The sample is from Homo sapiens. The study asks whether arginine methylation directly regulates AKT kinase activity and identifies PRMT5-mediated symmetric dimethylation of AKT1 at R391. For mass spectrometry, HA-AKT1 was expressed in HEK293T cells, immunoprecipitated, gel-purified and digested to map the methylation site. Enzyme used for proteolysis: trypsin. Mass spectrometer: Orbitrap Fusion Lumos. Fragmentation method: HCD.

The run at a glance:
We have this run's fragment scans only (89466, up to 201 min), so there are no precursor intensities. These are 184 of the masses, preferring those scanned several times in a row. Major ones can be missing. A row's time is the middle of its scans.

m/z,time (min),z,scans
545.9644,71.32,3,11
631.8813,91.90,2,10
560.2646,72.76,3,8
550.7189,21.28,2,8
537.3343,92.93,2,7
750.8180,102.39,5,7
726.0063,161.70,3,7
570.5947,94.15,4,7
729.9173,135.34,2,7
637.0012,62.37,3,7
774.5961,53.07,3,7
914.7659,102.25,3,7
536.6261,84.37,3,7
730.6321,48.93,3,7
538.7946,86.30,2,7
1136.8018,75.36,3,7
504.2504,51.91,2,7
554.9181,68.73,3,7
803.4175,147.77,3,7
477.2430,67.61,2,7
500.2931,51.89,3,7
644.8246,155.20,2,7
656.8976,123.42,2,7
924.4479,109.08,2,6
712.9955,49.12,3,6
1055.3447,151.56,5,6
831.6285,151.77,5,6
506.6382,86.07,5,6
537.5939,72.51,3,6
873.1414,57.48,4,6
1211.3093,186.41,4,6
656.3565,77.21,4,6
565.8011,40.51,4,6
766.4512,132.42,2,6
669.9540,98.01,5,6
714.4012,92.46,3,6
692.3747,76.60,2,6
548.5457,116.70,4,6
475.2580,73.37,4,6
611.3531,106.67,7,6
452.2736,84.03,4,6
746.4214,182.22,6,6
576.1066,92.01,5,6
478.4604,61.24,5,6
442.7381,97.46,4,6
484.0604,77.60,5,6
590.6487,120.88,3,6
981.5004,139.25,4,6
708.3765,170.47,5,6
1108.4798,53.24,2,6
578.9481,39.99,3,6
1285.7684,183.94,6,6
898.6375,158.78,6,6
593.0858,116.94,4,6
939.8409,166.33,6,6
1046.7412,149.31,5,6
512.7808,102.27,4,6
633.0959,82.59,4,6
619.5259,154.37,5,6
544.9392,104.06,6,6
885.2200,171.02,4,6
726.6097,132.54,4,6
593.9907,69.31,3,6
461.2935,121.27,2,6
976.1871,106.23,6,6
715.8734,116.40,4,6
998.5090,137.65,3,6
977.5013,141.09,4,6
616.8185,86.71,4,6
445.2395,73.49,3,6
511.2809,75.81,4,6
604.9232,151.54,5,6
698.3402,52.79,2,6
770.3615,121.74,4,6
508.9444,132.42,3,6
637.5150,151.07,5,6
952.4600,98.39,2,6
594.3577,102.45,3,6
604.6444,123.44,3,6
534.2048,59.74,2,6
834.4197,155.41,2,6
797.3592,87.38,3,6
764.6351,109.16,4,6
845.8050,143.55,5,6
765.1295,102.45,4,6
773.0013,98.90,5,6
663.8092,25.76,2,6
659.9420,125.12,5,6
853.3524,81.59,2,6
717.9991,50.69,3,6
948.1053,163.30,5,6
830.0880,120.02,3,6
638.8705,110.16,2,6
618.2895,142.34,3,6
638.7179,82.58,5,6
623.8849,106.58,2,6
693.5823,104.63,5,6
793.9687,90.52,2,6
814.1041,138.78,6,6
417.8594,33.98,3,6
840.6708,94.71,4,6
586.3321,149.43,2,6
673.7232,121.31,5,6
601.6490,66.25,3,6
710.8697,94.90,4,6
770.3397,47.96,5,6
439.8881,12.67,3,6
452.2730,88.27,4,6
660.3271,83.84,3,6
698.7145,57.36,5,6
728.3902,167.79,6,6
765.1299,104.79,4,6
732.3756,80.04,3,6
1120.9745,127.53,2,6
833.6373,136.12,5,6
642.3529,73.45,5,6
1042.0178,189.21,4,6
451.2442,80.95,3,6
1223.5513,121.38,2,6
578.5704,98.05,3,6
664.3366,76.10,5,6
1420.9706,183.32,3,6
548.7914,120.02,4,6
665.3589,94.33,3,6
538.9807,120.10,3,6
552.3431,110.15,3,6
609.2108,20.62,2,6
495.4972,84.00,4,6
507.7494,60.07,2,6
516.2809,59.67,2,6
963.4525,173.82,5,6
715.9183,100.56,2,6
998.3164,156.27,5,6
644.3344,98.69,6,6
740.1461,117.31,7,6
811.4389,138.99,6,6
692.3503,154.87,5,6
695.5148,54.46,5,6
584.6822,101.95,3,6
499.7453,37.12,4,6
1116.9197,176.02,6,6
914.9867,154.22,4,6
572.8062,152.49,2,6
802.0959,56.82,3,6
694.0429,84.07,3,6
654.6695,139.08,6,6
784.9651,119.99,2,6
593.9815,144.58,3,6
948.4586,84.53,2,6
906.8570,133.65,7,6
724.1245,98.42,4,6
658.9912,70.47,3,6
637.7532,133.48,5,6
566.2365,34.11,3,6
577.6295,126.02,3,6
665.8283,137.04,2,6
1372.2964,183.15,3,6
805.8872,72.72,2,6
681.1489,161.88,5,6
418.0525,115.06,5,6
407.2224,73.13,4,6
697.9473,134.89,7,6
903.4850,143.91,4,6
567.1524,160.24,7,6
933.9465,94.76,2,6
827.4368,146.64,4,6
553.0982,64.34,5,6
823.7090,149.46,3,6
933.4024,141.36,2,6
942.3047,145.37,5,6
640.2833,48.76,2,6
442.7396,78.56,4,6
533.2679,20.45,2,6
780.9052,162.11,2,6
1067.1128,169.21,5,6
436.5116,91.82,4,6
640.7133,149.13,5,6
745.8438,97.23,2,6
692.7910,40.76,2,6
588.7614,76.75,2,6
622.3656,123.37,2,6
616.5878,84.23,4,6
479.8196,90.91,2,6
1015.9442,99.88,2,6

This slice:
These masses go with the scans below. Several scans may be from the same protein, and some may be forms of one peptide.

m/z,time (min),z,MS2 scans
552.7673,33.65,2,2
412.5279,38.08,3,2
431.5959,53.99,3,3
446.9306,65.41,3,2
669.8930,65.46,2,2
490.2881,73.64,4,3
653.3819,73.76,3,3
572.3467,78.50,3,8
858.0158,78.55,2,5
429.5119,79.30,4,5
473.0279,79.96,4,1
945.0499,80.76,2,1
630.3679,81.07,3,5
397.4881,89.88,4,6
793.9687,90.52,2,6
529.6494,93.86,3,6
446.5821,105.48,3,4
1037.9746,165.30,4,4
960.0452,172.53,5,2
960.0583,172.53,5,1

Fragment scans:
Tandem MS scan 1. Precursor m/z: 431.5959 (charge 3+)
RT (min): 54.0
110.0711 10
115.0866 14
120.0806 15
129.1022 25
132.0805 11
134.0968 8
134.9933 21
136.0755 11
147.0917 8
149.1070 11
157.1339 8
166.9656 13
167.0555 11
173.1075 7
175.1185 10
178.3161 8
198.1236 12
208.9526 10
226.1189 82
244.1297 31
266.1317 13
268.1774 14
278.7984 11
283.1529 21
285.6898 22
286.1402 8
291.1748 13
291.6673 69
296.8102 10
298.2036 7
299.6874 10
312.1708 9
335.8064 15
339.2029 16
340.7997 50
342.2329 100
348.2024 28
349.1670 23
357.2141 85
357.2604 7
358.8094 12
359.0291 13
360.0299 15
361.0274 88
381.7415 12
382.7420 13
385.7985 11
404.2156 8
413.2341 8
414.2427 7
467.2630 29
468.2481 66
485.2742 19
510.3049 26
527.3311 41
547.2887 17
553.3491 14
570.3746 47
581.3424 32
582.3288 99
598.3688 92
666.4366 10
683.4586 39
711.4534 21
Fragment annotation: 129.10: y1-H2O | 226.12: y2-H2O | 244.13: y2 | 268.18: b2-NH3 | 283.15: y5-NH3^2+ | 291.17: b5-NH3^2+ | 291.67: y5^2+ | 299.69: b5^2+ | 339.20: y3-H2O | 357.21: y3 | 467.26: y4-H2O | 468.25: y4-NH3 | 485.27: y4 | 510.30: b4-NH3 | 527.33: b4 | 570.37: a5 | 581.34: b5-NH3 | 582.33: y5 | 598.37: b5 | 683.46: a6 | 711.45: b6
Proposed peptide: KRIEAIPQID[Dehydrated]K
Match confidence: good, 85%

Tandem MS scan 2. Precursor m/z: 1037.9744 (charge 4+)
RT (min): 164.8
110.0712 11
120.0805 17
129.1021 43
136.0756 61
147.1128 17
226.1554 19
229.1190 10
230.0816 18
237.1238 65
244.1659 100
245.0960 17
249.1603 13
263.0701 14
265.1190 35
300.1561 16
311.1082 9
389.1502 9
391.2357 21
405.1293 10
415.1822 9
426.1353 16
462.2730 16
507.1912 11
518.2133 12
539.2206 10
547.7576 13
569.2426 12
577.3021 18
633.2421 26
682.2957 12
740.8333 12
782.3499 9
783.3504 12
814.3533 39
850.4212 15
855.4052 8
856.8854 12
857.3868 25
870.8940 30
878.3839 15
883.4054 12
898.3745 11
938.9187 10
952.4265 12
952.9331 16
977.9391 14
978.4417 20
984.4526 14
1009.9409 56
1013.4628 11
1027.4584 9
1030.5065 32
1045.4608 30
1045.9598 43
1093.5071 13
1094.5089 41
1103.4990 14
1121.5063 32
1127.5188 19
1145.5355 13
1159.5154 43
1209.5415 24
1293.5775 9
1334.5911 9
Fragment annotation: 110.07: imm(H) | 120.08: imm(F) | 129.10: y1-H2O | 136.08: imm(Y) | 147.11: y1 | 226.16: y2-H2O | 229.12: internal LD | 237.12: a2 | 244.17: y2 | 245.10: internal PM[Oxidation] | 263.07: internal M[Oxidation]D | 265.12: b2 | 300.16: internal DAL | 311.11: internal YM[Oxidation] | 389.15: internal C[Carbamidomethyl]LD | 391.24: y3 | 405.13: internal PM[Oxidation]C[Carbamidomethyl] | 415.18: internal DALD | 426.14: internal YM[Oxidation]D | 462.27: y4 | 518.21: internal PM[Oxidation]C[Carbamidomethyl]L | 539.22: internal LYM[Oxidation]D | 547.76: y9^2+ | 577.30: y5 | 633.24: internal PM[Oxidation]C[Carbamidomethyl]LD | 740.83: b13-NH3^2+ | 783.35: b7-H2O | 850.42: y7 | 857.39: y14-H2O^2+ | 883.41: b8-NH3 | 952.93: b16^2+ | 984.45: b9-NH3 | 1030.51: y9-CH4SO | 1045.96: b18^2+ | 1093.51: b19-H2O^2+ | 1094.51: y9 | 1121.51: b10-NH3 | 1145.54: y10-CH4SO | 1209.54: y10
Proposed peptide: TYLNGDHVTHPDFMLYDALDVVLYM[Oxidation]DPM[Oxidation]C[Carbamidomethyl]LDAFPK
Match confidence: good, 85%

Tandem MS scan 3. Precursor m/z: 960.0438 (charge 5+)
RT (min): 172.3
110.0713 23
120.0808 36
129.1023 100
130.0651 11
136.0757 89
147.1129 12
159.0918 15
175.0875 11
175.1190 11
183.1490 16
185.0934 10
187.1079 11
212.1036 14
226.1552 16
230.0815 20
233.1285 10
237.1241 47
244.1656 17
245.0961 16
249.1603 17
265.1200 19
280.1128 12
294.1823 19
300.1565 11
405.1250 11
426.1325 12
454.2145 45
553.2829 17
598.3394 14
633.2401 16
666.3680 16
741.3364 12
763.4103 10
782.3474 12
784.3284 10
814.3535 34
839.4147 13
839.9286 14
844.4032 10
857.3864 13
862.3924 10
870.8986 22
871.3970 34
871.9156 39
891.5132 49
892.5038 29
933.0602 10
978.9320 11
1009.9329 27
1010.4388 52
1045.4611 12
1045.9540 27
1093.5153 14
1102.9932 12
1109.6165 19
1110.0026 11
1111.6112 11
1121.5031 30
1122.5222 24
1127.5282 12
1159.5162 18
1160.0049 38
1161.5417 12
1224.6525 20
Compared with scan 2, this peptide measures about 647.31 Da heavier. Recurring here: scan 2's b2, b18^2+ and y1.
Fragment annotation: 110.07: imm(H) | 120.08: imm(F) | 129.10: y1-H2O | 136.08: imm(Y) | 147.11: y1 | 226.16: internal PK | 237.12: a2 | 245.10: internal PM[Oxidation] | 265.12: b2 | 294.18: y2 | 300.16: internal DAL | 405.13: internal PM[Oxidation]C[Carbamidomethyl] | 426.13: internal YM[Oxidation]D | 454.21: y3 | 553.28: y4 | 598.34: internal PKLVC[Carbamidomethyl] | 633.24: internal PM[Oxidation]C[Carbamidomethyl]LD | 666.37: y5 | 784.33: b7-NH3 | 862.39: b15-H2O^2+ | 871.40: b15^2+ | 891.51: y7 | 1010.44: b17^2+ | 1045.95: b18^2+ | 1093.52: b19-H2O^2+ | 1109.62: y9 | 1121.50: b10-NH3 | 1160.00: b20^2+ | 1224.65: y10
Proposed peptide: TYLNGDHVTHPDFMLYDALDVVLYM[Oxidation]DPM[Oxidation]C[Carbamidomethyl]LDAFPKLVC[Carbamidomethyl]FK
Match confidence: good, 90%

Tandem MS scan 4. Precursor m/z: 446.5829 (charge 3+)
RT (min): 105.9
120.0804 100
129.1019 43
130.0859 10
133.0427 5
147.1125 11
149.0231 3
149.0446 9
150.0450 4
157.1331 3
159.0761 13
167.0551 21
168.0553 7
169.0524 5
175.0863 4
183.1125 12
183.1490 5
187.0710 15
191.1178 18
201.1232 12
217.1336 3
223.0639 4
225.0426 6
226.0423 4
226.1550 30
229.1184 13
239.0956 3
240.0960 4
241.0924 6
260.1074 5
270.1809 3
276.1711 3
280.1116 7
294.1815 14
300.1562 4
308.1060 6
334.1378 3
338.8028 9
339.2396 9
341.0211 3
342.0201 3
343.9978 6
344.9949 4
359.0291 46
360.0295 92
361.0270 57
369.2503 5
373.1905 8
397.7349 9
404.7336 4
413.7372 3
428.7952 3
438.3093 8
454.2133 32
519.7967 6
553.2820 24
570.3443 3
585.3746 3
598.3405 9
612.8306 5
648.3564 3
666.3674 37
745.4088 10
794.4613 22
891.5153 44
Against scan 3, this peptide measures about 3458.46 Da lighter. The peaks in common include that scan's y1, y2, y3, y4, y5 and y7.
Fragment annotation: 120.08: imm(F) | 129.10: y1-H2O | 130.09: y1-NH3 | 133.04: imm(C(cam)) | 147.11: y1 | 201.12: a2 | 229.12: b2 | 276.17: y2-H2O | 294.18: y2 | 300.16: b3 | 339.24: internal PKL | 373.19: internal LVC[Carbamidomethyl] | 397.73: y6^2+ | 438.31: internal PKLV | 454.21: y3 | 519.80: y8^2+ | 553.28: y4 | 598.34: internal PKLVC[Carbamidomethyl] | 612.83: y10^2+ | 666.37: y5 | 745.41: internal PKLVC[Carbamidomethyl]F | 794.46: y6 | 891.52: y7
Proposed peptide: LDAFPKLVC[Carbamidomethyl]FK
Match confidence: firm, 99%

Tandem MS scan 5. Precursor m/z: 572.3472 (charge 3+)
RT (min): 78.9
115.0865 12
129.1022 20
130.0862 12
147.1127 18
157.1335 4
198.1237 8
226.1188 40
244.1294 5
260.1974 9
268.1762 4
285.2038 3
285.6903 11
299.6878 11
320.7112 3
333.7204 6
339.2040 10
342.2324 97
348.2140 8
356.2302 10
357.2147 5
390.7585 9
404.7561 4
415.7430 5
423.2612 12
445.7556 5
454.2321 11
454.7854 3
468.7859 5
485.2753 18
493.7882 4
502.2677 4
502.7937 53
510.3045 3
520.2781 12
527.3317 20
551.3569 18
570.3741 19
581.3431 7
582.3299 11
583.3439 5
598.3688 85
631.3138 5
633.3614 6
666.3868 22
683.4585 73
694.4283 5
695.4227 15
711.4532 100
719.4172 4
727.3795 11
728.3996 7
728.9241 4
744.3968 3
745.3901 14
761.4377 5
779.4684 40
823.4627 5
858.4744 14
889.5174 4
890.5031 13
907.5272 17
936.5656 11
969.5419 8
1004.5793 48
Relative to scan 1, the neutral mass is about 422.25 Da heavier. Shared peaks include that scan's b4, b5, b5^2+ and b6. Moved by the same mass, divided by the ion's charge: scan 1's y2 to 666.39 (y5 here), y3 to 779.47 (y6 here), y4 to 907.53 (y7 here), y5 to 1004.58 (y8 here), y5^2+ to 502.79 (y8^2+ here).
Fragment annotation: 129.10: y1-H2O | 130.09: y1-NH3 | 147.11: y1 | 198.12: internal PQ-CO | 226.12: internal PQ | 244.13: internal DK | 260.20: y2 | 268.18: b2-NH3 | 285.20: b2 | 299.69: b5^2+ | 339.20: internal IPQ | 356.23: b6^2+ | 357.21: internal IDK | 404.76: b7^2+ | 423.26: y3 | 445.76: y7-NH3^2+ | 454.23: internal PQID | 468.79: b8^2+ | 485.28: internal QIDK | 493.79: y8-H2O^2+ | 502.79: y8^2+ | 510.30: b4-NH3 | 520.28: internal IDKY | 527.33: b4 | 551.36: y4 | 570.37: a5 | 581.34: b5-NH3 | 582.33: internal PQIDK | 598.37: b5 | 666.39: y5 | 683.46: a6 | 694.43: b6-NH3 | 711.45: b6 | 719.42: b12-H2O^2+ | 745.39: internal PQIDKY | 779.47: y6 | 889.52: y7-H2O | 890.50: y7-NH3 | 907.53: y7 | 936.57: b8 | 1004.58: y8
Proposed peptide: KRIEAIPQIDKYLK
Match confidence: firm, 99%

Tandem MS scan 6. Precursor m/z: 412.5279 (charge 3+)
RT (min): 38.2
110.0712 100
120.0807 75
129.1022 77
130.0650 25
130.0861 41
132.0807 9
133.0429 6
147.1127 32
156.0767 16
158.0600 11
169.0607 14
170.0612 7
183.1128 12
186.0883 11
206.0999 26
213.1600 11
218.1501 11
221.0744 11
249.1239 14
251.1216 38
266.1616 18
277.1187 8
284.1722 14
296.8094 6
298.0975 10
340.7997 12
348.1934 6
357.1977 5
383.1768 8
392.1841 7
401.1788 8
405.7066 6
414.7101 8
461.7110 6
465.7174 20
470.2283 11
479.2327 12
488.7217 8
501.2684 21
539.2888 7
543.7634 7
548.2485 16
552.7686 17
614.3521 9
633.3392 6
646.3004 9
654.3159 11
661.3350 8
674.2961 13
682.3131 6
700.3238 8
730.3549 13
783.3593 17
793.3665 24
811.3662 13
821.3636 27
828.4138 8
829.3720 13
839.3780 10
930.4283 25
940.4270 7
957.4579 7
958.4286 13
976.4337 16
Fragment annotation: 110.07: imm(H) | 120.08: imm(F) | 129.10: y1-H2O | 130.09: y1-NH3 | 133.04: imm(C(cam)) | 147.11: y1 | 251.12: a2 | 266.16: y2-H2O | 284.17: y2 | 357.20: y5^2+ | 401.18: internal EDR | 405.71: y6-H2O^2+ | 414.71: y6^2+ | 470.23: y7-H2O^2+ | 479.23: y7^2+ | 543.76: y8-H2O^2+ | 548.25: internal FEDR | 552.77: y8^2+ | 828.41: y6 | 940.43: y7-NH3 | 957.46: y7
Proposed peptide: MFEDRLC[Carbamidomethyl]HK
Match confidence: firm, 99%

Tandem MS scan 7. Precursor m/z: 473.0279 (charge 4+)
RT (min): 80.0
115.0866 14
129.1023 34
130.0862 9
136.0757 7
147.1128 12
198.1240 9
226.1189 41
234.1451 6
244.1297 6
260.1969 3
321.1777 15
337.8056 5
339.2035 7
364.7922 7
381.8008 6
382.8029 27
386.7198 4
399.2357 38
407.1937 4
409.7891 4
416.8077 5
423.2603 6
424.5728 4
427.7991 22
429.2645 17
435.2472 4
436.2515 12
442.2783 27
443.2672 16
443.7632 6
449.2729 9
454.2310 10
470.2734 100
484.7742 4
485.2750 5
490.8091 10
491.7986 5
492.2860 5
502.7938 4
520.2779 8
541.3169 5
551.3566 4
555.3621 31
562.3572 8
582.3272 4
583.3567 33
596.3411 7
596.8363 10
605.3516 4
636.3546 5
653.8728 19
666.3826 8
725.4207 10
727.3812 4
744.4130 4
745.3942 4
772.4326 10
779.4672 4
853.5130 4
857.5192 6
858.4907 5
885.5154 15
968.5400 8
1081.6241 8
Fragment annotation: 129.10: y1-H2O | 130.09: y1-NH3 | 136.08: imm(Y) | 147.11: y1 | 198.12: internal PQ-CO | 226.12: internal PQ | 234.15: y2 | 244.13: internal DK | 321.18: y3 | 339.20: internal IPQ | 399.24: b3 | 407.19: internal DKY | 436.25: y11^3+ | 442.28: a4 | 449.27: y4 | 454.23: internal PQID | 470.27: b4 | 484.77: y8^2+ | 485.28: internal QIDK | 492.29: internal YLKS | 520.28: internal IDKY | 541.32: y9^2+ | 555.36: a5 | 562.36: y5 | 582.33: internal PQIDK | 583.36: b5 | 596.34: y10-H2O^2+ | 596.84: y10-NH3^2+ | 605.35: y10^2+ | 653.87: y11^2+ | 725.42: y6 | 745.39: internal PQIDKY | 853.51: y7 | 858.49: y15-NH3^2+ | 968.54: y8 | 1081.62: y9
Proposed peptide: RIEAIPQIDKYLKSSK
Match confidence: firm, 99%

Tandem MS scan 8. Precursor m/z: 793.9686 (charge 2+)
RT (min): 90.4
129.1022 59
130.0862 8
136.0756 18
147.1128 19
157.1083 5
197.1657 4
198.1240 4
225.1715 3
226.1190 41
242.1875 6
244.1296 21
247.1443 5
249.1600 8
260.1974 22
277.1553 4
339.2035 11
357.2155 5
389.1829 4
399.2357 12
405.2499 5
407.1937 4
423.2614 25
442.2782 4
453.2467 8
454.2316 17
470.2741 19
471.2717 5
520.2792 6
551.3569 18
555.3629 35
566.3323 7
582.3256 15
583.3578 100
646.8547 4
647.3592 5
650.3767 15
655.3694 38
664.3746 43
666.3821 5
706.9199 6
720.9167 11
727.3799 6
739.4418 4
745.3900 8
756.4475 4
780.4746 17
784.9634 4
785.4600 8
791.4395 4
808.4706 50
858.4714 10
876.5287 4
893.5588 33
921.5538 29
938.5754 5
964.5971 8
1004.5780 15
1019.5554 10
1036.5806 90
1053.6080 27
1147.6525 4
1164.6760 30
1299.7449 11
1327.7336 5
Relative to scan 5, this peptide measures about 128.10 Da lighter. The peaks in common include that scan's y1, y2, y3, y4, y5 and y8. Shifted by that mass: scan 5's b4 to 399.24 (b3 here), b5 to 470.27 (b4 here), b6 to 583.36 (b5 here), b8 to 808.47 (b7 here).
Fragment annotation: 129.10: y1-H2O | 130.09: y1-NH3 | 136.08: imm(Y) | 147.11: y1 | 198.12: internal PQ-CO | 226.12: internal PQ | 242.19: y2-H2O | 244.13: internal DK | 249.16: internal YL-CO | 260.20: y2 | 277.16: internal YL | 339.20: internal IPQ | 357.22: internal IDK | 399.24: b3 | 405.25: y3-H2O | 407.19: internal DKY | 423.26: y3 | 442.28: a4 | 453.25: b4-NH3 | 454.23: internal PQID | 470.27: b4 | 520.28: internal IDKY | 551.36: y4 | 555.36: a5 | 566.33: b5-NH3 | 582.33: internal PQIDK | 583.36: b5 | 650.38: y11-H2O^2+ | 655.37: b11-H2O^2+ | 664.37: b11^2+ | 666.38: y5 | 720.92: b12^2+ | 745.39: internal PQIDKY | 780.47: a7 | 784.96: parent-H2O^2+ | 785.46: parent-NH3^2+ | 791.44: b7-NH3 | 808.47: b7 | 893.56: a8 | 921.55: b8 | 1004.58: y8 | 1019.56: b9-NH3 | 1036.58: b9 | 1147.65: b10-NH3 | 1164.68: b10 | 1299.74: y11-H2O | 1327.73: b11
Proposed peptide: RIEAIPQIDKYLK
Match confidence: firm, 99%

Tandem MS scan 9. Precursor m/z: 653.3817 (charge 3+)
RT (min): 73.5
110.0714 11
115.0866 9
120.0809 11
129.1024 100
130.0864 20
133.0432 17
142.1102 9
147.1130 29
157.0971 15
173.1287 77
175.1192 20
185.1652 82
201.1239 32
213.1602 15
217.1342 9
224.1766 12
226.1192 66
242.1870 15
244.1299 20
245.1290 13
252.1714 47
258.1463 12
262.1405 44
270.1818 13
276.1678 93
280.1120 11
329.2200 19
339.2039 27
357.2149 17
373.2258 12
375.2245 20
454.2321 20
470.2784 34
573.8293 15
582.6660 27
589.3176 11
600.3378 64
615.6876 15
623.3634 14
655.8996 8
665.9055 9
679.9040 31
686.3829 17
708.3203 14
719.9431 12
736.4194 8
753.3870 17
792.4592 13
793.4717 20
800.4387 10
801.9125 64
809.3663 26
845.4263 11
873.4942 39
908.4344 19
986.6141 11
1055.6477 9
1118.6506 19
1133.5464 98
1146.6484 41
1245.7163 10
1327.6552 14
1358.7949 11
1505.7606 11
Fragment annotation: 120.08: imm(F) | 129.10: y1-H2O | 130.09: y1-NH3 | 133.04: imm(C(cam)) | 147.11: y1 | 185.17: a2 | 213.16: b2 | 244.13: y2-H2O | 262.14: y2 | 339.20: internal IPQ | 357.21: y6^2+ | 375.22: y3 | 454.23: internal PQID | 582.67: y14^3+ | 600.34: y5 | 615.69: y15^3+ | 623.36: b10^2+ | 655.90: y11^2+ | 679.90: b11^2+ | 719.94: y12^2+ | 792.46: b13^2+ | 793.47: y13^2+ | 873.49: y14^2+ | 1245.72: b10 | 1358.79: b11
Proposed peptide: LVC[Carbamidomethyl]FKKRIEAIPQIDK
Match confidence: firm, 99%

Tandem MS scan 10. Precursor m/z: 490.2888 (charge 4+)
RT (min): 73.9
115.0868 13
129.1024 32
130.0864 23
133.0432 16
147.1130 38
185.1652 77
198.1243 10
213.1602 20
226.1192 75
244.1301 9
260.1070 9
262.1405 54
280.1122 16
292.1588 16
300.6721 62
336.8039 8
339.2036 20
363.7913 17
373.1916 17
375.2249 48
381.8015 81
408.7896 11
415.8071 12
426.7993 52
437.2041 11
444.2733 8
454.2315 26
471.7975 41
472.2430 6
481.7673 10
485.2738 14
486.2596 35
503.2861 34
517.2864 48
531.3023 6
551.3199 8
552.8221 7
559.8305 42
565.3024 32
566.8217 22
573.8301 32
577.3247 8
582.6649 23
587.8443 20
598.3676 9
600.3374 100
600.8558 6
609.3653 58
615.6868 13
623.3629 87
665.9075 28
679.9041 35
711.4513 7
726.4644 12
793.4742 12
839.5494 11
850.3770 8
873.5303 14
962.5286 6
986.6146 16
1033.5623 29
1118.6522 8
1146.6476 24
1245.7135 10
The same neutral mass as scan 9, at another charge and at about the same time. Shared peaks include that scan's b11^2+, y1, y2, y3, y5, y13^2+, y14^3+ and y15^3+.
Fragment annotation: 129.10: y1-H2O | 130.09: y1-NH3 | 133.04: imm(C(cam)) | 147.11: y1 | 185.17: a2 | 198.12: internal PQ-CO | 213.16: b2 | 226.12: internal PQ | 244.13: y2-H2O | 260.11: internal VC[Carbamidomethyl] | 262.14: y2 | 292.16: y5-NH3^2+ | 300.67: y5^2+ | 339.20: internal IPQ | 373.19: b3 | 375.22: y3 | 454.23: internal PQID | 485.27: y4-H2O | 486.26: y4-NH3 | 503.29: y4 | 582.66: y14^3+ | 587.84: b9^2+ | 600.34: y5 | 615.69: y15^3+ | 623.36: b10^2+ | 679.90: b11^2+ | 793.47: y13^2+ | 1245.71: b10
Proposed peptide: LVC[Carbamidomethyl]FKKRIEAIPQIDK
Match confidence: firm, 99%

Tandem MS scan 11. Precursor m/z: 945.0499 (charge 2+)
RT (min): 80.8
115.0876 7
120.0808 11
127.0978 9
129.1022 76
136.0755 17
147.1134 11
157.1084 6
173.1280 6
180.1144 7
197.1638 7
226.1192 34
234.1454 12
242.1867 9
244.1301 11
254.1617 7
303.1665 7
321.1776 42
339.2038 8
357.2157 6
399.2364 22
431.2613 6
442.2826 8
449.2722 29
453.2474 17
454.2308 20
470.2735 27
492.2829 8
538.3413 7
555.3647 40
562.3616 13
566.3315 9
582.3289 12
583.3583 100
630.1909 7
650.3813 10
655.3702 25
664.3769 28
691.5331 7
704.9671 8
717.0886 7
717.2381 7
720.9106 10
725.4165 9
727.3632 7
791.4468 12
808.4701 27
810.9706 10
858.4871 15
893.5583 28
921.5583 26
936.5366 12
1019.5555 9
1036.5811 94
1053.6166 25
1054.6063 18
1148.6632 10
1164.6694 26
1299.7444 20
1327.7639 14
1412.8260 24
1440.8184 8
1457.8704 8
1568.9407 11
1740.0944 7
Same neutral mass as scan 7, at another charge. Recurring here: scan 7's b4, b5, y1, y2, y3, y4, y5 and y6.
Fragment annotation: 129.10: y1-H2O | 136.08: imm(Y) | 147.11: y1 | 226.12: internal PQ | 234.15: y2 | 242.19: internal LK | 244.13: internal DK | 303.17: y3-H2O | 321.18: y3 | 339.20: internal IPQ | 357.22: internal IDK | 399.24: b3 | 431.26: y4-H2O | 449.27: y4 | 453.25: b4-NH3 | 454.23: internal PQID | 470.27: b4 | 492.28: internal YLKS | 555.36: a5 | 562.36: y5 | 566.33: b5-NH3 | 582.33: internal PQIDK | 583.36: b5 | 655.37: b11-H2O^2+ | 664.38: b11^2+ | 720.91: b12^2+ | 725.42: y6 | 791.45: b7-NH3 | 808.47: b7 | 858.49: y15-NH3^2+ | 893.56: a8 | 921.56: b8 | 936.54: parent-NH3^2+ | 1019.56: b9-NH3 | 1036.58: b9 | 1164.67: b10 | 1412.83: a12 | 1440.82: b12
Proposed peptide: RIEAIPQIDKYLKSSK
Match confidence: firm, 99%

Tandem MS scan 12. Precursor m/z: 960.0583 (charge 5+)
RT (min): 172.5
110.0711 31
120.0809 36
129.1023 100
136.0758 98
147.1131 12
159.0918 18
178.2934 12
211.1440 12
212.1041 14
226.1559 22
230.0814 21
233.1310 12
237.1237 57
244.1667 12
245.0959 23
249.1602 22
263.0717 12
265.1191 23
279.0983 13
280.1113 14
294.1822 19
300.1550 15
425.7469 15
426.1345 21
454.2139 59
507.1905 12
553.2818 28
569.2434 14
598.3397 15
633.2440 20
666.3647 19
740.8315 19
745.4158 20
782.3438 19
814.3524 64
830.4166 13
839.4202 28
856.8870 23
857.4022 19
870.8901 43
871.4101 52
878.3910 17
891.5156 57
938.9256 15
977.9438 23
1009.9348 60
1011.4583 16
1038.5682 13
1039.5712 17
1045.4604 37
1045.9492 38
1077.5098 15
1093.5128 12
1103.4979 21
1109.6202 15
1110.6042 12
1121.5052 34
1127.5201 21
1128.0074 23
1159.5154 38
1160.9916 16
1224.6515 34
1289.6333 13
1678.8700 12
The same precursor as scan 3 and at about the same time. Recurring here: that scan's y1, y2, y3, y4, y5, y7, y9 and y10.
Fragment annotation: 110.07: imm(H) | 120.08: imm(F) | 129.10: y1-H2O | 136.08: imm(Y) | 147.11: y1 | 237.12: a2 | 265.12: b2 | 294.18: y2 | 300.16: internal DAL | 426.13: internal YM[Oxidation]D | 454.21: y3 | 553.28: y4 | 598.34: internal PKLVC[Carbamidomethyl] | 666.36: y5 | 740.83: b13-NH3^2+ | 871.41: b15^2+ | 891.52: y7 | 1093.51: b19-H2O^2+ | 1109.62: y9 | 1121.51: b10-NH3 | 1224.65: y10
Proposed peptide: TYLNGDHVTHPDFMLYDALDVVLYM[Oxidation]DPM[Oxidation]C[Carbamidomethyl]LDAFPKLVC[Carbamidomethyl]FK
Match confidence: fair, 75%
Could also be: TYLNGDHVTHPDFM[Oxidation]LYDALDVVLYMDPM[Oxidation]C[Carbamidomethyl]LDAFPKLVC[Carbamidomethyl]FK (speculative, 5%); TYLNGDHVTHPDFM[Oxidation]LYDALDVVLYM[Oxidation]DPMC[Carbamidomethyl]LDAFPKLVC[Carbamidomethyl]FK (speculative, 5%)

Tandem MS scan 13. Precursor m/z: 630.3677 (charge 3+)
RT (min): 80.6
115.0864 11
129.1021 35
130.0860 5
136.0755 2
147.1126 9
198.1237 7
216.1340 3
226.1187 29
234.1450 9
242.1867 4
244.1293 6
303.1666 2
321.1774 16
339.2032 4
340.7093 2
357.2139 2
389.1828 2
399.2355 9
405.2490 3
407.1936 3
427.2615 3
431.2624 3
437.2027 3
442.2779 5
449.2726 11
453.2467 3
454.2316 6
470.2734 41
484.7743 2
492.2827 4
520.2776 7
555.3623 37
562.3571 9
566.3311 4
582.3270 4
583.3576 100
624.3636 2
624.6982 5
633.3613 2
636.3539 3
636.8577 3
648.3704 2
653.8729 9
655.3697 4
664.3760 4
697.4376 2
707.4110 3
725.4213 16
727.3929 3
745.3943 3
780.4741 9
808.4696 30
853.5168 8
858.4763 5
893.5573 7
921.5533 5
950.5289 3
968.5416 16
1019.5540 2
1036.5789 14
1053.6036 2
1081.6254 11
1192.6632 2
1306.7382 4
The same neutral mass as scan 7, at another charge. Recurring here: scan 7's y4, y5, y6, y7, y8, y8^2+, y9 and y11^2+.
Fragment annotation: 129.10: y1-H2O | 130.09: y1-NH3 | 136.08: imm(Y) | 147.11: y1 | 198.12: internal PQ-CO | 216.13: y2-H2O | 226.12: internal PQ | 234.15: y2 | 242.19: internal LK | 244.13: internal DK | 303.17: y3-H2O | 321.18: y3 | 339.20: internal IPQ | 340.71: b6^2+ | 357.21: internal IDK | 399.24: b3 | 405.25: internal KYL | 407.19: internal DKY | 427.26: y7^2+ | 431.26: y4-H2O | 442.28: a4 | 449.27: y4 | 453.25: b4-NH3 | 454.23: internal PQID | 470.27: b4 | 484.77: y8^2+ | 492.28: internal YLKS | 520.28: internal IDKY | 555.36: a5 | 562.36: y5 | 566.33: b5-NH3 | 582.33: internal PQIDK | 583.36: b5 | 624.36: parent-H2O^3+ | 624.70: parent-NH3^3+ | 653.87: y11^2+ | 655.37: b11-H2O^2+ | 664.38: b11^2+ | 707.41: y6-H2O | 725.42: y6 | 745.39: internal PQIDKY | 780.47: a7 | 808.47: b7 | 853.52: y7 | 858.48: y15-NH3^2+ | 893.56: a8 | 921.55: b8 | 950.53: y8-H2O | 968.54: y8 | 1019.55: b9-NH3 | 1036.58: b9 | 1081.63: y9 | 1192.66: y10-NH3 | 1306.74: y11
Proposed peptide: RIEAIPQIDKYLKSSK
Match confidence: firm, 99%

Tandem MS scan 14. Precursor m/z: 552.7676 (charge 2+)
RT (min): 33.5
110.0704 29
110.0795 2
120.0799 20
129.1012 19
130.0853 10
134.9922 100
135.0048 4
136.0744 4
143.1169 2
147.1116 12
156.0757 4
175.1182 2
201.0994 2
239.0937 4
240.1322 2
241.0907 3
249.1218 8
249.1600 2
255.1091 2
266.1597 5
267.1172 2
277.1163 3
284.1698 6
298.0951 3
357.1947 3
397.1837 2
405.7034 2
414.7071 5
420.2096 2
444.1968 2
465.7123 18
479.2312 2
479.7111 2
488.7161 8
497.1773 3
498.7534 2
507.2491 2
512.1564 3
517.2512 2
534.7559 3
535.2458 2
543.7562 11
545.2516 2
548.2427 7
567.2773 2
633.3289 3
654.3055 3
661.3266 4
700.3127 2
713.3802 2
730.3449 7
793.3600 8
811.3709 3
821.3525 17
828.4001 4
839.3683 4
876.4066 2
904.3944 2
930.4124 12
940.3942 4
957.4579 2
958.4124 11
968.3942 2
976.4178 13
Compared with scan 6, this peptide measures about 131.04 Da lighter. The peaks in common include scan 6's y1, y2, y5^2+, y6, y6^2+, y7 and y7^2+.
Fragment annotation: 110.07: imm(H) | 120.08: imm(F) | 129.10: y1-H2O | 130.09: y1-NH3 | 147.11: y1 | 249.12: a2 | 266.16: y2-H2O | 277.12: b2 | 284.17: y2 | 357.19: y5^2+ | 405.70: y6-H2O^2+ | 414.71: y6^2+ | 444.20: y3 | 479.23: y7^2+ | 479.71: b7^2+ | 543.76: parent-H2O^2+ | 548.24: b4 | 567.28: internal RLC[Carbamidomethyl]H | 633.33: a5 | 661.33: b5 | 713.38: y5 | 793.36: a6 | 821.35: b6 | 828.40: y6 | 930.41: a7 | 940.39: b7-H2O | 957.46: y7 | 958.41: b7
Proposed peptide: FEDRLC[Carbamidomethyl]HK
Match confidence: firm, 99%

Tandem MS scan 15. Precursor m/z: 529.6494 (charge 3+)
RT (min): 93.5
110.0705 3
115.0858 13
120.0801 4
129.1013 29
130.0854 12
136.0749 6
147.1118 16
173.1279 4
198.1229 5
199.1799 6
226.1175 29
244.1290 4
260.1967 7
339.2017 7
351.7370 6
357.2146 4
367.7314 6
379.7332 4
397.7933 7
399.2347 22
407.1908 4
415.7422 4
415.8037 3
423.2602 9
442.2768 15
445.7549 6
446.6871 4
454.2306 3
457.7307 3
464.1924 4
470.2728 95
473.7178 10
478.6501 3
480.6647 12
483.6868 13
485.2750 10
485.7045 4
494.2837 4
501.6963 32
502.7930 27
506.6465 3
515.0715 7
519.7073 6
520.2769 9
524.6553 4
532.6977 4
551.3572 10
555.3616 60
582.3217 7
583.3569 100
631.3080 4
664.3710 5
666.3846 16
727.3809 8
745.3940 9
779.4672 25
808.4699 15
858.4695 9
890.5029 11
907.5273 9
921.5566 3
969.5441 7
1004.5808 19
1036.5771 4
The same neutral mass as scan 8, at another charge, but 3 min later. The peaks in common include that scan's b9, b11^2+, y1, y2, y3, y4, y5 and y8.
Fragment annotation: 129.10: y1-H2O | 130.09: y1-NH3 | 136.07: imm(Y) | 147.11: y1 | 198.12: internal PQ-CO | 226.12: internal PQ | 244.13: internal DK | 260.20: y2 | 339.20: internal IPQ | 357.21: internal IDK | 399.23: b3 | 407.19: internal DKY | 423.26: y3 | 442.28: a4 | 445.75: y7-NH3^2+ | 454.23: internal PQID | 470.27: b4 | 485.28: internal QIDK | 494.28: y8-NH3^2+ | 502.79: y8^2+ | 520.28: internal IDKY | 551.36: y4 | 555.36: a5 | 582.32: internal PQIDK | 583.36: b5 | 664.37: b11^2+ | 666.38: y5 | 745.39: internal PQIDKY | 779.47: y6 | 808.47: b7 | 890.50: y7-NH3 | 907.53: y7 | 921.56: b8 | 1004.58: y8 | 1036.58: b9
Proposed peptide: RIEAIPQIDKYLK
Match confidence: firm, 99%

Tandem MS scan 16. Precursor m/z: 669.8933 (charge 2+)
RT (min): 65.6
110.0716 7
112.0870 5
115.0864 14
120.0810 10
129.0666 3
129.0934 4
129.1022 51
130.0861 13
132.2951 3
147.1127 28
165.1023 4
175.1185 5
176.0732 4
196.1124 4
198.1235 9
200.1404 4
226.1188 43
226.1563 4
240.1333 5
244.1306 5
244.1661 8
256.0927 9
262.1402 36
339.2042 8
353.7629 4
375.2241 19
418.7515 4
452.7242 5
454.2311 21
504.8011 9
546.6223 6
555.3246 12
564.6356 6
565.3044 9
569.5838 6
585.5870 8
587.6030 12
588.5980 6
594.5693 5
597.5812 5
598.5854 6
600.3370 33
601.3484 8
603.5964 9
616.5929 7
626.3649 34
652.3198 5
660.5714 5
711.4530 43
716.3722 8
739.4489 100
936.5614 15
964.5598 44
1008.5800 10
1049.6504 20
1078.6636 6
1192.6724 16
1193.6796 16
Relative to scan 9, this peptide measures about 619.35 Da lighter. The peaks in common include scan 9's y1, y2, y3 and y5. Moved by the same mass: that scan's b10 to 626.36 (b5 here), b11 to 739.45 (b6 here).
Fragment annotation: 112.09: imm(R-NH3) | 129.10: a1 | 130.09: y1-NH3 | 147.11: y1 | 198.12: internal PQ-CO | 226.12: internal PQ | 244.13: y2-H2O | 262.14: y2 | 339.20: internal IPQ | 375.22: y3 | 418.75: b7^2+ | 454.23: internal PQID | 555.32: b4 | 600.34: y5 | 626.36: b5 | 711.45: a6 | 739.45: b6 | 936.56: a8 | 964.56: b8 | 1008.58: y9-H2O | 1192.67: b10 | 1193.68: b10 isotope
Proposed peptide: K[Formyl]RIEAIPQIDK
Match confidence: good, 85%

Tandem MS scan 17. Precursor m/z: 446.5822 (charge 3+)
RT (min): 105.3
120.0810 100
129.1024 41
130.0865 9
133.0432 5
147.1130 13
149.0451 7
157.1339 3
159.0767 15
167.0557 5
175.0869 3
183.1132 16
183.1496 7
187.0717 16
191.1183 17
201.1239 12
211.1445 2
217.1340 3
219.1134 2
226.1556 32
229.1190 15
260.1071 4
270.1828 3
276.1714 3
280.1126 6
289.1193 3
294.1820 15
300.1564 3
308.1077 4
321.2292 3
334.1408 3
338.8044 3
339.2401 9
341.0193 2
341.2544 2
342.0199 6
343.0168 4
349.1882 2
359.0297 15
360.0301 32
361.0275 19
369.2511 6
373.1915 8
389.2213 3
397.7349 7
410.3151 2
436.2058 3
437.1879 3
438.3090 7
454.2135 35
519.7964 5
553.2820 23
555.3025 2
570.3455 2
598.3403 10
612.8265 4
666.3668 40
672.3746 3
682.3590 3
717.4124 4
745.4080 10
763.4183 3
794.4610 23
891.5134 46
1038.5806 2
Same precursor as scan 4. Recurring here: that scan's y3, y4, y5, y6, y6^2+, y7, y8^2+ and y10^2+.
Fragment annotation: 120.08: imm(F) | 129.10: y1-H2O | 130.09: y1-NH3 | 133.04: imm(C(cam)) | 147.11: y1 | 159.08: internal DA-CO | 187.07: internal DA | 191.12: internal AF-CO | 201.12: a2 | 219.11: internal AF | 226.16: internal PK | 229.12: b2 | 260.11: internal VC[Carbamidomethyl] | 276.17: y2-H2O | 280.11: internal C[Carbamidomethyl]F-CO | 294.18: y2 | 300.16: b3 | 308.11: internal C[Carbamidomethyl]F | 334.14: internal DAF | 339.24: internal PKL | 341.25: internal KLV | 373.19: internal LVC[Carbamidomethyl] | 389.22: y6-NH3^2+ | 397.73: y6^2+ | 436.21: y3-H2O | 437.19: y3-NH3 | 438.31: internal PKLV | 454.21: y3 | 519.80: y8^2+ | 553.28: y4 | 598.34: internal PKLVC[Carbamidomethyl] | 612.83: y10^2+ | 666.37: y5 | 672.37: b6 | 745.41: internal PKLVC[Carbamidomethyl]F | 794.46: y6 | 891.51: y7 | 1038.58: y8
Proposed peptide: LDAFPKLVC[Carbamidomethyl]FK
Match confidence: firm, 99%

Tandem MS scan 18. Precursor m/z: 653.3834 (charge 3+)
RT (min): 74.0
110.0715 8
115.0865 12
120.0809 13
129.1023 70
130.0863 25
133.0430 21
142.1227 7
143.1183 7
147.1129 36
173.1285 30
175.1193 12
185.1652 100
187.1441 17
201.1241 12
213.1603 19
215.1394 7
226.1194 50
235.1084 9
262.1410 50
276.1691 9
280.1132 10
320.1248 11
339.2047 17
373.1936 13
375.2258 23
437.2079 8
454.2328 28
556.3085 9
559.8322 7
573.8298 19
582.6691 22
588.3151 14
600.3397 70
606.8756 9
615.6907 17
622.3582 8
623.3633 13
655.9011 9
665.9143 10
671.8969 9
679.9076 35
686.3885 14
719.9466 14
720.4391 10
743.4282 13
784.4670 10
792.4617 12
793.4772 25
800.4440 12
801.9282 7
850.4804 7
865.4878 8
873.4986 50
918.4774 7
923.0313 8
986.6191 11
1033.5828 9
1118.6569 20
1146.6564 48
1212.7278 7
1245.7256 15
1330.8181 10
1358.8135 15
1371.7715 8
The same neutral mass as scan 10, at another charge and at about the same time. Recurring here: that scan's b11^2+, y1, y2, y3, y5, y13^2+, y14^3+ and y15^3+.
Fragment annotation: 120.08: imm(F) | 129.10: y1-H2O | 130.09: y1-NH3 | 133.04: imm(C(cam)) | 147.11: y1 | 185.17: a2 | 213.16: b2 | 226.12: internal PQ | 262.14: y2 | 339.20: internal IPQ | 373.19: b3 | 375.23: y3 | 454.23: internal PQID | 582.67: y14^3+ | 600.34: y5 | 615.69: y15^3+ | 623.36: b10^2+ | 655.90: y11^2+ | 679.91: b11^2+ | 719.95: y12^2+ | 784.47: y7 | 792.46: b13^2+ | 793.48: y13^2+ | 873.50: y14^2+ | 923.03: y15^2+ | 1245.73: b10 | 1330.82: a11 | 1358.81: b11
Proposed peptide: LVC[Carbamidomethyl]FKKRIEAIPQIDK
Match confidence: firm, 99%

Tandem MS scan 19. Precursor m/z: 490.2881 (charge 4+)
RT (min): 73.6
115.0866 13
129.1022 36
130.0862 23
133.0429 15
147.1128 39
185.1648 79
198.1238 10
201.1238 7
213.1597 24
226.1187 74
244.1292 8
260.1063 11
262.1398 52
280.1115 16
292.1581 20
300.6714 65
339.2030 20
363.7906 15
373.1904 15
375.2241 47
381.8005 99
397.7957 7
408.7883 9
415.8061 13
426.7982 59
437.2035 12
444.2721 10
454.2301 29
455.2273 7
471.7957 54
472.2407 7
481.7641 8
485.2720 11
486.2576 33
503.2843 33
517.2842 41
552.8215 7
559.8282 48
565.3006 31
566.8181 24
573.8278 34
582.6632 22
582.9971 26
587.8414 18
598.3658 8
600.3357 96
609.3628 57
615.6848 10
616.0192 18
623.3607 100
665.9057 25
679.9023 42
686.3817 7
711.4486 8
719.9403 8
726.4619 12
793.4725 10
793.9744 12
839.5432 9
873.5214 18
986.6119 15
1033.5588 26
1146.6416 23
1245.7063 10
Same neutral mass as scan 9, in a different charge state and at about the same time. Shared peaks include that scan's y1, y2, y3, y5, y12^2+, y13^2+, y14^3+ and y15^3+.
Fragment annotation: 129.10: y1-H2O | 130.09: y1-NH3 | 133.04: imm(C(cam)) | 147.11: y1 | 185.16: a2 | 198.12: internal PQ-CO | 213.16: b2 | 226.12: internal PQ | 244.13: y2-H2O | 260.11: internal VC[Carbamidomethyl] | 262.14: y2 | 292.16: y5-NH3^2+ | 300.67: y5^2+ | 339.20: internal IPQ | 373.19: b3 | 375.22: y3 | 454.23: internal PQID | 485.27: y4-H2O | 486.26: y4-NH3 | 503.28: y4 | 582.66: y14^3+ | 583.00: y14^3+ isotope | 587.84: b9^2+ | 600.34: y5 | 615.68: y15^3+ | 616.02: y15^3+ isotope | 623.36: b10^2+ | 679.90: b11^2+ | 719.94: y12^2+ | 793.47: y13^2+ | 793.97: y13^2+ isotope | 1245.71: b10
Proposed peptide: LVC[Carbamidomethyl]FKKRIEAIPQIDK
Match confidence: firm, 99%

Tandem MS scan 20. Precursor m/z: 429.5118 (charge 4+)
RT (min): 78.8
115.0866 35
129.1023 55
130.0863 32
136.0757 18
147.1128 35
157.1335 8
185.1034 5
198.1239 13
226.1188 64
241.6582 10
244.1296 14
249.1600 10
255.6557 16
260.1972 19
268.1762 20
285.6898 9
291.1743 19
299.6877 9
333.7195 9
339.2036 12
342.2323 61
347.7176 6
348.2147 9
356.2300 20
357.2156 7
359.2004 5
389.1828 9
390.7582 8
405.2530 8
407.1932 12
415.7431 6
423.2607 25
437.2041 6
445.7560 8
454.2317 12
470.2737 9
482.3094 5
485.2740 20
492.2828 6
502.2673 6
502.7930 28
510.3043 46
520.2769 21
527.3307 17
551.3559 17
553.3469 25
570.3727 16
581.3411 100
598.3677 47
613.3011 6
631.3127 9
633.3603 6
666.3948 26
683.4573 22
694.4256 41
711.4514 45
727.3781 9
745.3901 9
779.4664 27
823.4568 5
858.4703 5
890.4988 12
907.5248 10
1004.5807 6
The same neutral mass as scan 5, at another charge and at about the same time. Recurring here: that scan's y1, y2, y3, y4, y6, y7, y8 and y8^2+.
Fragment annotation: 129.10: y1-H2O | 130.09: y1-NH3 | 136.08: imm(Y) | 147.11: y1 | 198.12: internal PQ-CO | 226.12: internal PQ | 244.13: internal DK | 255.66: b4-NH3^2+ | 260.20: y2 | 268.18: b2-NH3 | 291.17: b5-NH3^2+ | 299.69: b5^2+ | 339.20: internal IPQ | 347.72: b6-NH3^2+ | 356.23: b6^2+ | 357.22: internal IDK | 405.25: y3-H2O | 407.19: internal DKY | 423.26: y3 | 445.76: y7-NH3^2+ | 454.23: internal PQID | 470.27: internal RIEA | 485.27: internal QIDK | 502.79: y8^2+ | 510.30: b4-NH3 | 520.28: internal IDKY | 527.33: b4 | 551.36: y4 | 570.37: a5 | 581.34: b5-NH3 | 598.37: b5 | 683.46: a6 | 694.43: b6-NH3 | 711.45: b6 | 745.39: internal PQIDKY | 779.47: y6 | 890.50: y7-NH3 | 907.52: y7 | 1004.58: y8
Proposed peptide: KRIEAIPQIDKYLK
Match confidence: firm, 99%

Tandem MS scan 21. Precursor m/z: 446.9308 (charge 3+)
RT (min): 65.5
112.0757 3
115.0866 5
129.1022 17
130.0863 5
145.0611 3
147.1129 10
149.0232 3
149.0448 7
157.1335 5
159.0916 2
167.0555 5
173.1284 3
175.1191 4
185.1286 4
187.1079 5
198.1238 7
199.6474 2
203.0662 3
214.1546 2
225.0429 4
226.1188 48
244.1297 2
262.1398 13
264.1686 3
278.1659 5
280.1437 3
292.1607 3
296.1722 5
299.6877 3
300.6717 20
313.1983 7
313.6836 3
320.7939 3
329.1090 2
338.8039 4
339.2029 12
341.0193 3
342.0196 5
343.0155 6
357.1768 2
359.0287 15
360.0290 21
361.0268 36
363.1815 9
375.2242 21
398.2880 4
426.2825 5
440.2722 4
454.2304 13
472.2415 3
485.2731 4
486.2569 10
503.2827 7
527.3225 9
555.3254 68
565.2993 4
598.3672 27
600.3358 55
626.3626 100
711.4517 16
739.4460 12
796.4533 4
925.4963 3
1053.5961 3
Same neutral mass as scan 16, in a different charge state and at about the same time. Recurring here: that scan's b4, b5, b6, y1, y2, y3 and y5.
Fragment annotation: 129.10: a1 | 130.09: y1-NH3 | 147.11: y1 | 157.13: internal AI-CO | 185.13: internal AI | 198.12: internal PQ-CO | 226.12: internal PQ | 244.13: y2-H2O | 262.14: y2 | 278.17: b4^2+ | 292.16: y5-NH3^2+ | 296.17: b2-NH3 | 300.67: y5^2+ | 313.20: b2 | 313.68: b5^2+ | 339.20: internal IPQ | 357.18: internal QID | 375.22: y3 | 398.29: a3 | 426.28: b3 | 454.23: internal PQID | 485.27: y4-H2O | 486.26: y4-NH3 | 503.28: y4 | 555.33: b4 | 598.37: a5 | 600.34: y5 | 626.36: b5 | 711.45: a6 | 739.45: b6
Proposed peptide: K[Formyl]RIEAIPQIDK
Match confidence: good, 85%
Could also be: [Formyl]-KRIEAIPQIDK (speculative, 5%)

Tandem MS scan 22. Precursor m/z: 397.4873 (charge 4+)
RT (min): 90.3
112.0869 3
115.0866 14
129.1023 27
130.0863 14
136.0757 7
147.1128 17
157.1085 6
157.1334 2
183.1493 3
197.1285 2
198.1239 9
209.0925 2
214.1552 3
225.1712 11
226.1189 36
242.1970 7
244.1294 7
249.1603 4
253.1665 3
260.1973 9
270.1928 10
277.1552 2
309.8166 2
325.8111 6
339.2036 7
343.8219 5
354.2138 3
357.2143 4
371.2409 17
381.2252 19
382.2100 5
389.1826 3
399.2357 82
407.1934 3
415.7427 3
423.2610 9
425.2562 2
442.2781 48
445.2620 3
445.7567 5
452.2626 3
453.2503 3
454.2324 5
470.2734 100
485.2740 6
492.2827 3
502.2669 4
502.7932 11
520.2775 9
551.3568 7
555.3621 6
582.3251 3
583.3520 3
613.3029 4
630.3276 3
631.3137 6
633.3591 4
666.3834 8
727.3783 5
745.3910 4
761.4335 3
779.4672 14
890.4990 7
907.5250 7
Same neutral mass as scan 8, in a different charge state and at about the same time. The peaks in common include scan 8's b3, b4, b5, y1, y2, y3, y4 and y5.
Fragment annotation: 112.09: imm(R-NH3) | 129.10: y1-H2O | 130.09: y1-NH3 | 136.08: imm(Y) | 147.11: y1 | 198.12: internal PQ-CO | 226.12: internal PQ | 242.20: a2 | 244.13: internal DK | 249.16: internal YL-CO | 253.17: b2-NH3 | 260.20: y2 | 270.19: b2 | 277.16: internal YL | 339.20: internal IPQ | 357.21: internal IDK | 371.24: a3 | 381.23: b3-H2O | 382.21: b3-NH3 | 399.24: b3 | 407.19: internal DKY | 423.26: y3 | 442.28: a4 | 445.26: y7-H2O^2+ | 445.76: y7-NH3^2+ | 452.26: b4-H2O | 453.25: b4-NH3 | 454.23: internal PQID | 470.27: b4 | 485.27: internal QIDK | 502.79: y8^2+ | 520.28: internal IDKY | 551.36: y4 | 555.36: a5 | 582.33: internal PQIDK | 583.35: b5 | 666.38: y5 | 745.39: internal PQIDKY | 779.47: y6 | 890.50: y7-NH3 | 907.53: y7
Proposed peptide: RIEAIPQIDKYLK
Match confidence: firm, 99%

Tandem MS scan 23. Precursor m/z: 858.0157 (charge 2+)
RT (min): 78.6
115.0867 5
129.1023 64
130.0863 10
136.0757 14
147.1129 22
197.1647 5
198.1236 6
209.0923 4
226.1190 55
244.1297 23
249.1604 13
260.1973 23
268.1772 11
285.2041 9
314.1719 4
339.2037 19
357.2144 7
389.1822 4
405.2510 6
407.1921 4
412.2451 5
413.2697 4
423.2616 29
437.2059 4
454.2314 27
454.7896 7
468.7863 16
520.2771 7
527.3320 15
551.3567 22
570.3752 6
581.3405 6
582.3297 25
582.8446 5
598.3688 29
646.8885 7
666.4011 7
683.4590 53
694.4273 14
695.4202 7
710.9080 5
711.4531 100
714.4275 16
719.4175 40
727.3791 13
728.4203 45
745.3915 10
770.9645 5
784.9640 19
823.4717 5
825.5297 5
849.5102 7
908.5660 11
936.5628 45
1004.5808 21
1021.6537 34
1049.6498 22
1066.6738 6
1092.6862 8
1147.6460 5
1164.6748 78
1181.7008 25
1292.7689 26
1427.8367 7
Same neutral mass as scan 20, at another charge and at about the same time. Recurring here: that scan's b4, b5, b6, y1, y2, y3, y4 and y8.
Fragment annotation: 129.10: y1-H2O | 130.09: y1-NH3 | 136.08: imm(Y) | 147.11: y1 | 198.12: internal PQ-CO | 226.12: internal PQ | 244.13: internal DK | 260.20: y2 | 268.18: b2-NH3 | 285.20: b2 | 314.17: internal IEA | 339.20: internal IPQ | 357.21: internal IDK | 405.25: y3-H2O | 407.19: internal DKY | 423.26: y3 | 454.23: internal PQID | 468.79: b8^2+ | 520.28: internal IDKY | 527.33: b4 | 551.36: y4 | 570.38: a5 | 581.34: b5-NH3 | 582.33: internal PQIDK | 582.84: b10^2+ | 598.37: b5 | 646.89: b11^2+ | 683.46: a6 | 694.43: b6-NH3 | 711.45: b6 | 719.42: b12-H2O^2+ | 728.42: b12^2+ | 745.39: internal PQIDKY | 784.96: b13^2+ | 849.51: parent-NH3^2+ | 908.57: a8 | 936.56: b8 | 1004.58: y8 | 1021.65: a9 | 1049.65: b9 | 1147.65: b10-NH3 | 1164.67: b10 | 1292.77: b11
Proposed peptide: KRIEAIPQIDKYLK
Match confidence: firm, 99%

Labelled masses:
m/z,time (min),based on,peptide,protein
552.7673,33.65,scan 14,FEDRLC[Carbamidomethyl]HK,Glutathione S-transferase class-mu 26 kDa isozyme (P08515)
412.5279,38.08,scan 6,MFEDRLC[Carbamidomethyl]HK,Glutathione S-transferase class-mu 26 kDa isozyme (P08515)
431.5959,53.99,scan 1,KRIEAIPQID[Dehydrated]K,Glutathione S-transferase class-mu 26 kDa isozyme (P08515)
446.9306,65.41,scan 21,K[Formyl]RIEAIPQIDK (site uncertain),Glutathione S-transferase class-mu 26 kDa isozyme (P08515)
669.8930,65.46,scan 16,K[Formyl]RIEAIPQIDK,Glutathione S-transferase class-mu 26 kDa isozyme (P08515)
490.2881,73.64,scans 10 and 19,LVC[Carbamidomethyl]FKKRIEAIPQIDK,Glutathione S-transferase class-mu 26 kDa isozyme (P08515)
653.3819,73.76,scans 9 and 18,LVC[Carbamidomethyl]FKKRIEAIPQIDK,Glutathione S-transferase class-mu 26 kDa isozyme (P08515)
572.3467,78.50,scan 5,KRIEAIPQIDKYLK,Glutathione S-transferase class-mu 26 kDa isozyme (P08515)
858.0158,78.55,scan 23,KRIEAIPQIDKYLK,Glutathione S-transferase class-mu 26 kDa isozyme (P08515)
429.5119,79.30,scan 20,KRIEAIPQIDKYLK,Glutathione S-transferase class-mu 26 kDa isozyme (P08515)
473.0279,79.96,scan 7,RIEAIPQIDKYLKSSK,Glutathione S-transferase class-mu 26 kDa isozyme (P08515)
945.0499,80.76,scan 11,RIEAIPQIDKYLKSSK,Glutathione S-transferase class-mu 26 kDa isozyme (P08515)
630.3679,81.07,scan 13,RIEAIPQIDKYLKSSK,Glutathione S-transferase class-mu 26 kDa isozyme (P08515)
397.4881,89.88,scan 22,RIEAIPQIDKYLK,Glutathione S-transferase class-mu 26 kDa isozyme (P08515)
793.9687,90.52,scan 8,RIEAIPQIDKYLK,Glutathione S-transferase class-mu 26 kDa isozyme (P08515)
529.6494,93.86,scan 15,RIEAIPQIDKYLK,Glutathione S-transferase class-mu 26 kDa isozyme (P08515)
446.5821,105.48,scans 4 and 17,LDAFPKLVC[Carbamidomethyl]FK,Glutathione S-transferase class-mu 26 kDa isozyme (P08515)
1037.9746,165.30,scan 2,TYLNGDHVTHPDFMLYDALDVVLYM[Oxidation]DPM[Oxidation]C[Carbamidomethyl]LDAFPK,Glutathione S-transferase class-mu 26 kDa isozyme (P08515)
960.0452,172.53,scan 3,TYLNGDHVTHPDFMLYDALDVVLYM[Oxidation]DPM[Oxidation]C[Carbamidomethyl]LDAFPKLVC[Carbamidomethyl]FK,Glutathione S-transferase class-mu 26 kDa isozyme (P08515)
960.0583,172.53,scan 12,TYLNGDHVTHPDFMLYDALDVVLYM[Oxidation]DPM[Oxidation]C[Carbamidomethyl]LDAFPKLVC[Carbamidomethyl]FK (site uncertain),Glutathione S-transferase class-mu 26 kDa isozyme (P08515)

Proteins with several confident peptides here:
- Scans 1, 2, 3, 4, 5, 6, 7, 8, 9, 10, 11, 12, 13, 14, 15, 16, 17, 18, 19, 20, 21, 22 and 23: 10 peptides of Glutathione S-transferase class-mu 26 kDa isozyme (P08515, Schistosoma japonicum). These scans cover residues 132-197 of its 218 residues.